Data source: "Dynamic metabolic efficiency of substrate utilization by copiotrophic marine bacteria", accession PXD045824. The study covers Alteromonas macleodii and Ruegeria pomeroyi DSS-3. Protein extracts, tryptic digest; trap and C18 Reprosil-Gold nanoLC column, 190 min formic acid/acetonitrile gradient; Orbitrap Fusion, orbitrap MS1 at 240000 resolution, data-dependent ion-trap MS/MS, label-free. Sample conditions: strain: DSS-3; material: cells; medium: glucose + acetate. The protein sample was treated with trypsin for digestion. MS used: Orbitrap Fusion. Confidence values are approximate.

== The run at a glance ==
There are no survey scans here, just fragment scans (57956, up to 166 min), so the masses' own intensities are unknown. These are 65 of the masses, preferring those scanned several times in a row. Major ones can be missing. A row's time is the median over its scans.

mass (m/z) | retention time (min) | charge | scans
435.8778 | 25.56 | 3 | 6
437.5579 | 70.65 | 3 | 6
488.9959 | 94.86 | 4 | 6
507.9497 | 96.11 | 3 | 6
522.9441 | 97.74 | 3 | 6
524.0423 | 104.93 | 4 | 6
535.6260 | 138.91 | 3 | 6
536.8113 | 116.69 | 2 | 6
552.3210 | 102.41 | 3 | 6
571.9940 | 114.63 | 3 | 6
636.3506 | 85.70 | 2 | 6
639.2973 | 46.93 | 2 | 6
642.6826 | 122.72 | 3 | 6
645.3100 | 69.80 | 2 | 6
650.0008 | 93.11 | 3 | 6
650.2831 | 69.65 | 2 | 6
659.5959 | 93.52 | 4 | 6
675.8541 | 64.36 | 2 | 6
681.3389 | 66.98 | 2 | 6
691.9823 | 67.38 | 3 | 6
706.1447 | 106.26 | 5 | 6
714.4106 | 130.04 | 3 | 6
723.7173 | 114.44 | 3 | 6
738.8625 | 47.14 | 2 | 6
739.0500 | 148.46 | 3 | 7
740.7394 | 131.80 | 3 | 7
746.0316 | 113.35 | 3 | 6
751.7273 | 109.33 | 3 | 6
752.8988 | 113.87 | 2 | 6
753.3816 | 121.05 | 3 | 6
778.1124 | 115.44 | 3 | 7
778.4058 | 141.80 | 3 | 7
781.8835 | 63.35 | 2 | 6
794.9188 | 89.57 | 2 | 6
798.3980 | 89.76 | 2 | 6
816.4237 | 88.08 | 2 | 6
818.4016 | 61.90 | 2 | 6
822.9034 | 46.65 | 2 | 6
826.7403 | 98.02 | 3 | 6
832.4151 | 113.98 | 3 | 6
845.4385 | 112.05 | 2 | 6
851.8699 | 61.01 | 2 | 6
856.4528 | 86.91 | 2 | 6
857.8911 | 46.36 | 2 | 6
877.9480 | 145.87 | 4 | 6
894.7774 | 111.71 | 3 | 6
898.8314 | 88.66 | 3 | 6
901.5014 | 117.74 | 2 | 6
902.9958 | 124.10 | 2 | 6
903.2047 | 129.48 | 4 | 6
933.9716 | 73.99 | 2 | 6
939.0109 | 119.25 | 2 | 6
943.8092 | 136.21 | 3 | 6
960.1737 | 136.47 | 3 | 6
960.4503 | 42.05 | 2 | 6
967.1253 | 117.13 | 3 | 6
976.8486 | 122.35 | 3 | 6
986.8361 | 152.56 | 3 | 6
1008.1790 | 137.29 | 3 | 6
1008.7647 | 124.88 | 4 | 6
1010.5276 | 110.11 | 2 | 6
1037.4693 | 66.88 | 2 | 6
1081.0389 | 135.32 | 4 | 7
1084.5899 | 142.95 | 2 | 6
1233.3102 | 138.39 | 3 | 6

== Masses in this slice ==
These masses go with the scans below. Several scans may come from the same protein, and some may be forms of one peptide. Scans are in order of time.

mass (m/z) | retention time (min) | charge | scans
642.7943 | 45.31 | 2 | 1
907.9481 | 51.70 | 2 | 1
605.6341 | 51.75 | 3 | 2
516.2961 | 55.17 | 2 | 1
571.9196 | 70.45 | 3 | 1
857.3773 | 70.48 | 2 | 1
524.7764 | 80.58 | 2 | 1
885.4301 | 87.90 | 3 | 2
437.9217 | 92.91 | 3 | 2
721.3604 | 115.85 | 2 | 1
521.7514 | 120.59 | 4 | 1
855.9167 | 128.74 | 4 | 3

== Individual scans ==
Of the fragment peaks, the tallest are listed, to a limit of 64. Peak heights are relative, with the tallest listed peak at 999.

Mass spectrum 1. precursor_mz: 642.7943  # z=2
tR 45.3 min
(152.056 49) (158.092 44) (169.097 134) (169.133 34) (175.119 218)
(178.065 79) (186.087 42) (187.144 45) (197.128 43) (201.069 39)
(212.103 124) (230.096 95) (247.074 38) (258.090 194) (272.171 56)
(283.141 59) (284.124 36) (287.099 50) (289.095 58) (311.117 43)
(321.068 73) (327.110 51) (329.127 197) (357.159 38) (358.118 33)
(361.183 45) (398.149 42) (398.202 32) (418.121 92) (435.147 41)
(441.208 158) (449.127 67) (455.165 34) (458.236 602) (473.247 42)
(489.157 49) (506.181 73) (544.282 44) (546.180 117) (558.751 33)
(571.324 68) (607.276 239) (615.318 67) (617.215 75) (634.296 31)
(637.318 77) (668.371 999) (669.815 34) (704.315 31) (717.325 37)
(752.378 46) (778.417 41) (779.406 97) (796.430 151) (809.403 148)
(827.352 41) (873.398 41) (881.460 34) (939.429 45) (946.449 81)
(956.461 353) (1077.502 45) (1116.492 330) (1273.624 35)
Putative peptide: APC(+57.02)C(+57.02)QPLPGER - confident
Protein: GTP pyrophosphokinase rsh (SPO3203, Q5LNK1)
Peak labels: 158.092 is y1-NH3, 169.097 is b2, 175.119 is y1, 230.096 is internal PC(+57.02)-CO, 258.090 is internal PC(+57.02), 284.124 is internal PGE, 289.095 is internal C(+57.02)Q, 311.117 is b3-H2O, 321.068 is internal C(+57.02)C(+57.02), 329.127 is b3, 361.183 is y3, 418.121 is internal PC(+57.02)C(+57.02), 441.208 is y4-NH3, 449.127 is internal C(+57.02)C(+57.02)Q, 458.236 is y4, 489.157 is b4, 546.180 is internal PC(+57.02)C(+57.02)Q, 558.751 is y9(2+), 571.324 is y5, 607.276 is y10(2+), 617.215 is b5, 668.371 is y6, 778.417 is y7-H2O, 779.406 is y7-NH3, 796.430 is y7, 827.352 is b7, 939.429 is y8-NH3, 956.461 is y8, 1116.492 is y9

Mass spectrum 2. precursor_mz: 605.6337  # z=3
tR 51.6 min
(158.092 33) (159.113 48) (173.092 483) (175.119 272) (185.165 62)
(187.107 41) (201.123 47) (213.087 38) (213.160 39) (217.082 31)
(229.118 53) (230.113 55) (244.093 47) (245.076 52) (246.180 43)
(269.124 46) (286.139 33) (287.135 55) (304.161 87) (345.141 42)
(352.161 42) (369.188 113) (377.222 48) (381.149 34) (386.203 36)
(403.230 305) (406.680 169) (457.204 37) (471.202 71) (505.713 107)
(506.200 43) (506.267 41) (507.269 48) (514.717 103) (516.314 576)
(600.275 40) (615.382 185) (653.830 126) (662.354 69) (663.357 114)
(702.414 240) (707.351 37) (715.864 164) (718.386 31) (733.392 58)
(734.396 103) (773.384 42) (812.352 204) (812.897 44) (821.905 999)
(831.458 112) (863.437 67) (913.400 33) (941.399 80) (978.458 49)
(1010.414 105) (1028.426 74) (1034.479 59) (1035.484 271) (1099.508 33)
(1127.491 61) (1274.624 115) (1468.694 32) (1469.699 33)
Putative peptide: ATPDRPSGSDESVIVER - confident
Protein: Transcriptional regulator, GntR family (SPOA0301, Q5LKS8)
Peak labels: 158.092 is y1-NH3, 159.113 is internal SV-CO, 173.092 is b2, 175.119 is y1, 185.165 is internal VI-CO, 187.107 is internal SV, 201.123 is internal VE-CO, 213.087 is internal PD, 213.160 is internal VI, 217.082 is internal ES, 229.118 is internal VE, 245.076 is internal DE, 287.135 is y2-NH3, 304.161 is y2, 369.188 is internal PDR, 386.203 is y3-NH3, 403.230 is y3, 516.314 is y4, 615.382 is y5, 702.414 is y6, 707.351 is b7-H2O, 715.864 is y13(2+), 773.384 is y14(2+), 812.897 is y15-H2O(2+), 821.905 is y15(2+), 831.458 is y7, 1274.624 is y12

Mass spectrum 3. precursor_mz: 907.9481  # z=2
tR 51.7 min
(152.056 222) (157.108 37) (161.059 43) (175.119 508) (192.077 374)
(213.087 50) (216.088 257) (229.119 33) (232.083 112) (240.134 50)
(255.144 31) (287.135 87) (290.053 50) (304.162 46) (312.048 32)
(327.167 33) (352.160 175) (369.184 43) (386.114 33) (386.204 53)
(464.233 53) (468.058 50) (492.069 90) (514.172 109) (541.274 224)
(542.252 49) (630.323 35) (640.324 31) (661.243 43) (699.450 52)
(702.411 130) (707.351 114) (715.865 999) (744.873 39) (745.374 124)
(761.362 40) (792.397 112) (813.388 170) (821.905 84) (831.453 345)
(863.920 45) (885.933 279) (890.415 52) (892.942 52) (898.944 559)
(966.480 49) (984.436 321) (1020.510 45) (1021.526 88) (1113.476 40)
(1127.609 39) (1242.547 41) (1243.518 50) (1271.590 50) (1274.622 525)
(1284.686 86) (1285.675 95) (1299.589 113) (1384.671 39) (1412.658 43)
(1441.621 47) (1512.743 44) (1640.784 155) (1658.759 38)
Same neutral mass as scan 2, in a different charge state and at about the same time. Recurring here: scan 2's y1, y2, y6, y7, y12, y13(2+) and y15(2+).
Putative peptide: ATPDRPSGSDESVIVER - confident
Protein: Transcriptional regulator, GntR family (SPOA0301, Q5LKS8)
Peak labels: 157.108 is y1-H2O, 175.119 is y1, 213.087 is internal PD, 229.119 is internal VE, 287.135 is y2-NH3, 304.162 is y2, 386.204 is y3-NH3, 541.274 is b5, 702.411 is y6, 707.351 is b7-H2O, 715.865 is y13(2+), 813.388 is y15-NH3(2+), 821.905 is y15(2+), 831.453 is y7, 863.920 is y16-NH3(2+), 898.944 is precursor-H2O(2+), 984.436 is b10, 1113.476 is b11, 1271.590 is a13, 1274.622 is y12, 1299.589 is b13, 1384.671 is a14, 1412.658 is b14, 1640.784 is b16

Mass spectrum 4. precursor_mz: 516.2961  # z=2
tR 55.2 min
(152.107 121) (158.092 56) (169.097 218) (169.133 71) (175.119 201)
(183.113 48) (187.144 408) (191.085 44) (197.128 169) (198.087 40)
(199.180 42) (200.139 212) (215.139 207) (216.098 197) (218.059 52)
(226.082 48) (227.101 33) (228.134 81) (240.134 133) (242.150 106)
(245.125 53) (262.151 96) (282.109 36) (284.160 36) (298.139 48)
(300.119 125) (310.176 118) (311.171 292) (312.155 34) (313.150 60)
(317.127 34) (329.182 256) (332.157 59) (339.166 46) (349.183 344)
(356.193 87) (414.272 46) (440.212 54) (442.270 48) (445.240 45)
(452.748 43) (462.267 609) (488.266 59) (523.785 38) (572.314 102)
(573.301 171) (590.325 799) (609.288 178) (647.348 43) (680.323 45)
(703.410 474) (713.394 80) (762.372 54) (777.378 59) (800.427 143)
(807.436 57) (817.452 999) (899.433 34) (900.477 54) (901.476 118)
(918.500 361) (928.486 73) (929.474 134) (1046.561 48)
Putative peptide: LTNLQLSSR - confident
Protein: GTP pyrophosphokinase rsh (SPO3203, Q5LNK1)
Peak labels: 158.092 is y1-NH3, 175.119 is y1, 187.144 is a2, 197.128 is b2-H2O, 198.087 is internal TN-H2O, 200.139 is internal NL-CO, 215.139 is b2, 216.098 is internal TN, 228.134 is internal NL, 242.150 is internal LQ, 245.125 is y2-NH3, 262.151 is y2, 311.171 is b3-H2O, 312.155 is b3-NH3, 329.182 is b3, 332.157 is y3-NH3, 349.183 is y3, 356.193 is internal NLQ, 414.272 is a4, 442.270 is b4, 445.240 is y4-NH3, 462.267 is y4, 572.314 is y5-H2O, 573.301 is y5-NH3, 590.325 is y5, 703.410 is y6, 800.427 is y7-NH3, 817.452 is y7, 901.476 is y8-NH3, 918.500 is y8
Probably co-isolated: APEAAKPAAPAAPAAPAPSDYK (4+), giving 169.097 is b2, 298.139 is b3, 310.176 is y2, 440.212 is b5, 609.288 is y5, 680.323 is y6, 777.378 is y7, 807.436 is b9, 1046.561 is b12

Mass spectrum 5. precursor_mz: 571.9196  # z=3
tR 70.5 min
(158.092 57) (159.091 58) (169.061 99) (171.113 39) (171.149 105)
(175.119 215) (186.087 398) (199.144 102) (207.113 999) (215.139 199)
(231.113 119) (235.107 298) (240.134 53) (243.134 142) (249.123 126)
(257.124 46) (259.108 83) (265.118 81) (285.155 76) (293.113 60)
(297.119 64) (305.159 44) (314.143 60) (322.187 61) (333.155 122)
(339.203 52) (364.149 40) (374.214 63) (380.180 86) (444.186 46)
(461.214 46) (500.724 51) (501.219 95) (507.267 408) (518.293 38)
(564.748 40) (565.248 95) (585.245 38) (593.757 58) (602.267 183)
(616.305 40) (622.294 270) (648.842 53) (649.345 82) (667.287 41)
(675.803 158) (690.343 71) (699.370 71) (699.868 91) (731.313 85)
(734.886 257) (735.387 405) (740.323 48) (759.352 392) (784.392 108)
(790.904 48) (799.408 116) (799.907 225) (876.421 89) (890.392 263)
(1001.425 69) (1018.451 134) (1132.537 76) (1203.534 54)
Putative peptide: AYEFGQQMHDGQFR - confident
Protein: GTP pyrophosphokinase rsh (SPO3203, Q5LNK1)
Peak labels: 158.092 is y1-NH3, 175.119 is y1, 186.087 is internal GQ, 207.113 is a2, 235.107 is b2, 257.124 is internal QQ, 265.118 is internal YE-CO, 293.113 is internal YE, 305.159 is y2-NH3, 314.143 is internal GQQ, 322.187 is y2, 333.155 is internal FGQ, 364.149 is b3, 380.180 is y6(2+), 461.214 is internal FGQQ, 500.724 is y8-H2O(2+), 501.219 is y8-NH3(2+), 507.267 is y4, 564.748 is y9-H2O(2+), 565.248 is y9-NH3(2+), 593.757 is y10-NH3(2+), 602.267 is y10(2+), 622.294 is y5, 667.287 is y11-NH3(2+), 675.803 is y11(2+), 731.313 is y12-H2O(2+), 740.323 is y12(2+), 759.352 is y6, 890.392 is y7, 1001.425 is y8-NH3, 1018.451 is y8, 1203.534 is y10

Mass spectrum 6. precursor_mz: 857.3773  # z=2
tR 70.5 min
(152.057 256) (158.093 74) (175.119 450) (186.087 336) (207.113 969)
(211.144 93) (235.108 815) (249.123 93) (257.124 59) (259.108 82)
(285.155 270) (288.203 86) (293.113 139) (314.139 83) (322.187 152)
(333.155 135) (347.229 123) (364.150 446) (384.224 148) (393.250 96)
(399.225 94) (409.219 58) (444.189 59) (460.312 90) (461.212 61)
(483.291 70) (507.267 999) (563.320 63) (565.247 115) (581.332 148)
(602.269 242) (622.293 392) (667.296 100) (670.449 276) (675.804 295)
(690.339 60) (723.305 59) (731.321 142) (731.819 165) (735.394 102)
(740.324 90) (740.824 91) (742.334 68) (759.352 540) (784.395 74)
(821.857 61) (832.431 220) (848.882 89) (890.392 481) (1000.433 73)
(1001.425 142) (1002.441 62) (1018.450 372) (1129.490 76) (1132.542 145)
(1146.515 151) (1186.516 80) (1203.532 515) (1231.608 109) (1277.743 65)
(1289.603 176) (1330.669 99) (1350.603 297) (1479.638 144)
The same neutral mass as scan 5, at another charge and at about the same time. Shared peaks include that scan's y5, y6, y7, y8, y10, y10(2+), y11(2+) and y12(2+).
Putative peptide: AYEFGQQMHDGQFR - confident
Protein: GTP pyrophosphokinase rsh (SPO3203, Q5LNK1)
Peak labels: 158.093 is y1-NH3, 175.119 is y1, 186.087 is internal GQ, 207.113 is a2, 235.108 is b2, 257.124 is internal QQ, 293.113 is internal YE, 322.187 is y2, 333.155 is internal FGQ, 364.150 is b3, 461.212 is internal FGQQ, 507.267 is y4, 565.247 is y9-NH3(2+), 602.269 is y10(2+), 622.293 is y5, 667.296 is y11-NH3(2+), 675.804 is y11(2+), 731.321 is y12-H2O(2+), 731.819 is y12-H2O(2+) M+1, 740.324 is y12(2+), 740.824 is y12(2+) M+1, 759.352 is y6, 821.857 is y13(2+), 890.392 is y7, 1000.433 is y8-H2O, 1001.425 is y8-NH3, 1018.450 is y8, 1129.490 is y9-NH3, 1146.515 is y9, 1203.532 is y10, 1350.603 is y11, 1479.638 is y12

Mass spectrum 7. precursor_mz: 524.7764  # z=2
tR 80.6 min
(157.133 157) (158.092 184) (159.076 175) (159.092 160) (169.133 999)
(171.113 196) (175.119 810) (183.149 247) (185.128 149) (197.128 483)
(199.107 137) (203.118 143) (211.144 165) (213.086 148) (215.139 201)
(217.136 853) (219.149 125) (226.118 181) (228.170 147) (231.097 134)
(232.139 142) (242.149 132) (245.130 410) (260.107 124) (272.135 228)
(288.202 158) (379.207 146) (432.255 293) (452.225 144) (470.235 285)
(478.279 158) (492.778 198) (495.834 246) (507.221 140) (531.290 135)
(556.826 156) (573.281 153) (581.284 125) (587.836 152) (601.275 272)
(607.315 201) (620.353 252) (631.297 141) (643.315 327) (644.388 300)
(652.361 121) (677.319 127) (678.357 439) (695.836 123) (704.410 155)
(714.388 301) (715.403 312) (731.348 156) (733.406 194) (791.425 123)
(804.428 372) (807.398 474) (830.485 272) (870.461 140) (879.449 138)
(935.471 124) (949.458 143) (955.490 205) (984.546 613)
Putative peptide: AGIEAEVFGR - confident
Protein: GTP pyrophosphokinase rsh (SPO3203, Q5LNK1)
Peak labels: 158.092 is y1-NH3, 175.119 is y1, 232.139 is y2, 242.149 is b3, 379.207 is y3, 452.225 is y8-NH3(2+), 478.279 is y4, 607.315 is y5, 678.357 is y6, 807.398 is y7

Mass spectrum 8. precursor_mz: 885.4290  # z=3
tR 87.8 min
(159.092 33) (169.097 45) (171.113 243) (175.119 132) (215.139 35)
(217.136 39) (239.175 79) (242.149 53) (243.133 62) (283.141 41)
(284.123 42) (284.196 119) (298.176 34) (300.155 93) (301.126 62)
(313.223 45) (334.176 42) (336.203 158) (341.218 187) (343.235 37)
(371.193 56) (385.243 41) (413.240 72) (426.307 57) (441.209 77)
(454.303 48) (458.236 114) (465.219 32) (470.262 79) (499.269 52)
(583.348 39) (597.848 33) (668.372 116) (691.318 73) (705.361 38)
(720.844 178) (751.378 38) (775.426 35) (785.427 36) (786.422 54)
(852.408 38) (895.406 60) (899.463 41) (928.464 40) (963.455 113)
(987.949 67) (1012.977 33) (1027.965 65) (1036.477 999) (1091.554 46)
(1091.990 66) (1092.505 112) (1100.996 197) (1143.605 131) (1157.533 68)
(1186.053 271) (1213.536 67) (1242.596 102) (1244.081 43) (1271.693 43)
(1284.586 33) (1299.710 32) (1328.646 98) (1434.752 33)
Relative to scan 1, this peptide measures about 1369.69 Da heavier. Recurring here: scan 1's y1, y4 and y6.
Putative peptide: AVIGLEPGQSFDRAPC(+57.02)C(+57.02)QPLPGER - confident
Protein: GTP pyrophosphokinase rsh (SPO3203, Q5LNK1)
Peak labels: 169.097 is internal AP, 171.113 is b2, 175.119 is y1, 215.139 is internal LE-CO, 243.133 is internal LE, 283.141 is internal PGQ, 284.123 is internal EPG, 284.196 is b3, 300.155 is internal GLE, 313.223 is a4, 341.218 is b4, 413.240 is internal IGLE, 426.307 is a5, 441.209 is y4-NH3, 454.303 is b5, 458.236 is y4, 583.348 is b6, 668.372 is y6, 720.844 is y12(2+), 895.406 is y15(2+), 987.949 is y17(2+), 1027.965 is y18-NH3(2+), 1036.477 is y18(2+), 1091.990 is y19-H2O(2+), 1100.996 is y19(2+), 1157.533 is y20(2+), 1186.053 is y21(2+), 1213.536 is y10, 1242.596 is y22(2+), 1284.586 is y11

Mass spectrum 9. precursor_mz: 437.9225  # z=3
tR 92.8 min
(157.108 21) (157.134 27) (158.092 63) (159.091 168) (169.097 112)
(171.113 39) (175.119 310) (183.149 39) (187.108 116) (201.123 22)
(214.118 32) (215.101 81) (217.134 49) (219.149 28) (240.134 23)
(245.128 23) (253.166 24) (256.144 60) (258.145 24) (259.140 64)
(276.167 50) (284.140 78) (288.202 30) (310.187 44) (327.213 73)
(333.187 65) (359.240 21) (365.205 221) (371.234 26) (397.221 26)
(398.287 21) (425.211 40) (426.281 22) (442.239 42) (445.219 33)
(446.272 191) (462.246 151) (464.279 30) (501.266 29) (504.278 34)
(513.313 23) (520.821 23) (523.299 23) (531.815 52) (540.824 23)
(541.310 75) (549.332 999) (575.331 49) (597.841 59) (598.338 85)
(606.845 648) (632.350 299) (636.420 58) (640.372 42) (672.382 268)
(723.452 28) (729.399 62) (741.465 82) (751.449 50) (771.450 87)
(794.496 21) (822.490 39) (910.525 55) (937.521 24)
Putative peptide: VDGIRVPLWTR - confident
Protein: GTP pyrophosphokinase rsh (SPO3203, Q5LNK1)
Peak labels: 157.108 is y1-H2O, 158.092 is y1-NH3, 159.091 is imm(W), 171.113 is internal GI, 175.119 is y1, 187.108 is a2, 215.101 is b2, 259.140 is y2-NH3, 276.167 is y2, 327.213 is internal GIR, 397.221 is internal PLW, 426.281 is internal GIRV, 442.239 is internal DGIR, 445.219 is y3-NH3, 462.246 is y3, 464.279 is y7(2+), 513.313 is a5, 520.821 is y8(2+), 523.299 is b5-H2O, 540.824 is y9-NH3(2+), 541.310 is b5, 549.332 is y9(2+), 575.331 is y4, 597.841 is y10-H2O(2+), 598.338 is y10-NH3(2+), 606.845 is y10(2+), 640.372 is b6, 672.382 is y5, 771.450 is y6, 910.525 is y7-NH3

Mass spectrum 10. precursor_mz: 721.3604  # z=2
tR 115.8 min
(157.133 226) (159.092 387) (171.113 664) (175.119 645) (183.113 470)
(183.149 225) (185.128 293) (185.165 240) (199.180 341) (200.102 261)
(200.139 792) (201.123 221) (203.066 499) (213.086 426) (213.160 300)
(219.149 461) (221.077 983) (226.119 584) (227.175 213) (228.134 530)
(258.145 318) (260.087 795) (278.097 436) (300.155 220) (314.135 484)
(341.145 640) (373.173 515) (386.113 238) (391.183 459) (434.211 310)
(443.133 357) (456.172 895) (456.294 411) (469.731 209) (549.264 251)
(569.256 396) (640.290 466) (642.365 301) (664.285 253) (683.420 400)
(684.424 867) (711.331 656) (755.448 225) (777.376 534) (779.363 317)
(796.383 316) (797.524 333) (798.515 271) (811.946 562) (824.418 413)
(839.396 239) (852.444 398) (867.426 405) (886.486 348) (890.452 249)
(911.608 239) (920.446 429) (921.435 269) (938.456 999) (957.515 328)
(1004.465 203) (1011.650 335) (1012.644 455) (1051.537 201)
Putative peptide: QVPQDDLAAILGSD - confident
Protein: Transcriptional regulator, GntR family (SPOA0301, Q5LKS8)
Peak labels: 200.139 is a2, 203.066 is y2-H2O, 221.077 is y2, 228.134 is b2, 258.145 is internal LGS, 260.087 is y3-H2O, 278.097 is y3, 300.155 is internal DLA, 341.145 is internal PQD, 373.173 is y4-H2O, 391.183 is y4, 456.172 is internal PQDD, 569.256 is internal PQDDL, 640.290 is internal PQDDLA, 779.363 is b7-NH3, 796.383 is b7, 867.426 is b8, 920.446 is b9-H2O, 921.435 is b9-NH3, 938.456 is b9, 1051.537 is b10

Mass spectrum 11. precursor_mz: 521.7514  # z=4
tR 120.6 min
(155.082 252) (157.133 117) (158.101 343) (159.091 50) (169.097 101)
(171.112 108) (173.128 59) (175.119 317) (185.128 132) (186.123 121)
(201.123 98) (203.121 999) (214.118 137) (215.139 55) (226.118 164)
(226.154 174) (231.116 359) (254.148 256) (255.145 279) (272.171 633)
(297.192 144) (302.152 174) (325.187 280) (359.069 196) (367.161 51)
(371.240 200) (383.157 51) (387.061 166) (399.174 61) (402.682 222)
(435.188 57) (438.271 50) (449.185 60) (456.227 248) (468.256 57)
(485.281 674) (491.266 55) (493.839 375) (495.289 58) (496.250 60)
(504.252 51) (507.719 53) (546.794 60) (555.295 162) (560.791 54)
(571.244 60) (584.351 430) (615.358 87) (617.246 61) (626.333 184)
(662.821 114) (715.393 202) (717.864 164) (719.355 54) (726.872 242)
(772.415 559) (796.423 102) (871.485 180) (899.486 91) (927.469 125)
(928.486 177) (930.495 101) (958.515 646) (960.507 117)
Putative peptide: not identified

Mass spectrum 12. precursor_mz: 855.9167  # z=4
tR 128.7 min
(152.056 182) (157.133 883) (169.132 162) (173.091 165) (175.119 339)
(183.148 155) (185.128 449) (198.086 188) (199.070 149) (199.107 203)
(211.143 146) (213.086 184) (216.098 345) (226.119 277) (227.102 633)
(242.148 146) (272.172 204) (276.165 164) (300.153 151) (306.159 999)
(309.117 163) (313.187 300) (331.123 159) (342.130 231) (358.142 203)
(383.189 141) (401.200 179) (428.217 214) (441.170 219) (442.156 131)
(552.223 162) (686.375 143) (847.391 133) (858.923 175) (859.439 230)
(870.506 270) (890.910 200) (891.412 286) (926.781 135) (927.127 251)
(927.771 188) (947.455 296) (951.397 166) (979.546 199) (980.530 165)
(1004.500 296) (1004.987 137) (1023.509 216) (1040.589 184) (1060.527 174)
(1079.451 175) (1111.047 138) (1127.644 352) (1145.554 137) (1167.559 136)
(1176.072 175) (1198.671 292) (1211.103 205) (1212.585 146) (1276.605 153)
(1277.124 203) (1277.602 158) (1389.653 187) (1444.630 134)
Putative peptide: AIQSQDPEMAETLLISHLNHIQNGLDMDMR - confident
Protein: Transcriptional regulator, GntR family (SPOA0301, Q5LKS8)
Peak labels: 157.133 is a2, 175.119 is y1, 185.128 is b2, 306.159 is y2, 313.187 is b3, 331.123 is internal SQD, 342.130 is internal DPE, 358.142 is internal PEM, 383.189 is b4-NH3, 552.223 is y4, 847.391 is y14(2+), 890.910 is y15(2+), 891.412 is y15(2+) M+1, 926.781 is y24(3+), 947.455 is y16(2+), 951.397 is y8, 1060.527 is y18(2+), 1079.451 is y9, 1111.047 is y19(2+), 1211.103 is y21(2+), 1276.605 is y22(2+), 1389.653 is y24(2+)

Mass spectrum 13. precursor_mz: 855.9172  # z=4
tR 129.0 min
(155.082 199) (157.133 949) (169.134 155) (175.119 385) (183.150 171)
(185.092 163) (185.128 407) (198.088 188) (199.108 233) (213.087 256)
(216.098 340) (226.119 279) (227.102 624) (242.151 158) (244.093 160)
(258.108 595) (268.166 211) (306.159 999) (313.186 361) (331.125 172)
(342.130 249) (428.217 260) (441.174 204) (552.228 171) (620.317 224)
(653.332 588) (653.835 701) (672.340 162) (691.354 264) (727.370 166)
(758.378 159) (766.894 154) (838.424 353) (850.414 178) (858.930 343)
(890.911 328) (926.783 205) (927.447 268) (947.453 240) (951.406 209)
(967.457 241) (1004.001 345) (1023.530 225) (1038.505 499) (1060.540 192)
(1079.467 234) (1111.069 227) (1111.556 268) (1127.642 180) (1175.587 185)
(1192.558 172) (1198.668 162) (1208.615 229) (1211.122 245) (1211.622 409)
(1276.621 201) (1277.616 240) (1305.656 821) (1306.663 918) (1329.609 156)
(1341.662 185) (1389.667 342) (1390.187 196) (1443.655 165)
The same precursor as scan 12 and at about the same time. The peaks in common include scan 12's y15(2+), y16(2+), y18(2+), y19(2+), y21(2+), y22(2+), y24(2+) and y24(3+).
Putative peptide: AIQSQDPEMAETLLISHLNHIQNGLDMDMR - confident
Protein: Transcriptional regulator, GntR family (SPOA0301, Q5LKS8)
Peak labels: 157.133 is a2, 175.119 is y1, 185.128 is b2, 306.159 is y2, 313.186 is b3, 331.125 is internal SQD, 342.130 is internal DPE, 552.228 is y4, 890.911 is y15(2+), 926.783 is y24(3+), 947.453 is y16(2+), 951.406 is y8, 1004.001 is y17(2+), 1060.540 is y18(2+), 1079.467 is y9, 1111.069 is y19(2+), 1175.587 is y20(2+), 1192.558 is y10, 1211.122 is y21(2+), 1211.622 is y21(2+) M+1, 1276.621 is y22(2+), 1329.609 is y11, 1389.667 is y24(2+), 1443.655 is y12

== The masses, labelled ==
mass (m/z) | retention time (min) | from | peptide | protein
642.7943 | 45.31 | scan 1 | APC(+57.02)C(+57.02)QPLPGER | GTP pyrophosphokinase rsh (Q5LNK1)
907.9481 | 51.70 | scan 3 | ATPDRPSGSDESVIVER | Transcriptional regulator, GntR family (Q5LKS8)
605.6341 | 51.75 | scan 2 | ATPDRPSGSDESVIVER | Transcriptional regulator, GntR family (Q5LKS8)
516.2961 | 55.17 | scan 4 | LTNLQLSSR | GTP pyrophosphokinase rsh (Q5LNK1)
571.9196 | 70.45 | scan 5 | AYEFGQQMHDGQFR | GTP pyrophosphokinase rsh (Q5LNK1)
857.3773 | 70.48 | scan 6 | AYEFGQQMHDGQFR | GTP pyrophosphokinase rsh (Q5LNK1)
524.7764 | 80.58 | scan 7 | AGIEAEVFGR | GTP pyrophosphokinase rsh (Q5LNK1)
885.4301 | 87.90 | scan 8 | AVIGLEPGQSFDRAPC(+57.02)C(+57.02)QPLPGER | GTP pyrophosphokinase rsh (Q5LNK1)
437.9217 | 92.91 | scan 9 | VDGIRVPLWTR | GTP pyrophosphokinase rsh (Q5LNK1)
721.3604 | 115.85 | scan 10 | QVPQDDLAAILGSD | Transcriptional regulator, GntR family (Q5LKS8)
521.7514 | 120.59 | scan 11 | unknown | -
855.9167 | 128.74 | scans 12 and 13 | AIQSQDPEMAETLLISHLNHIQNGLDMDMR | Transcriptional regulator, GntR family (Q5LKS8)

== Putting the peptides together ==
- Scans 1, 4, 5, 6, 7, 8 and 9: 6 peptides of GTP pyrophosphokinase rsh (SPO3203, Q5LNK1). These scans cover residues 26-39, 103-111, 227-236, 426-436 and 556-579 of its 710 residues.
- Scans 2, 3, 10, 12 and 13: 3 peptides of Transcriptional regulator, GntR family (SPOA0301, Q5LKS8). These scans cover residues 11-27 and 196-239 of its 239 residues.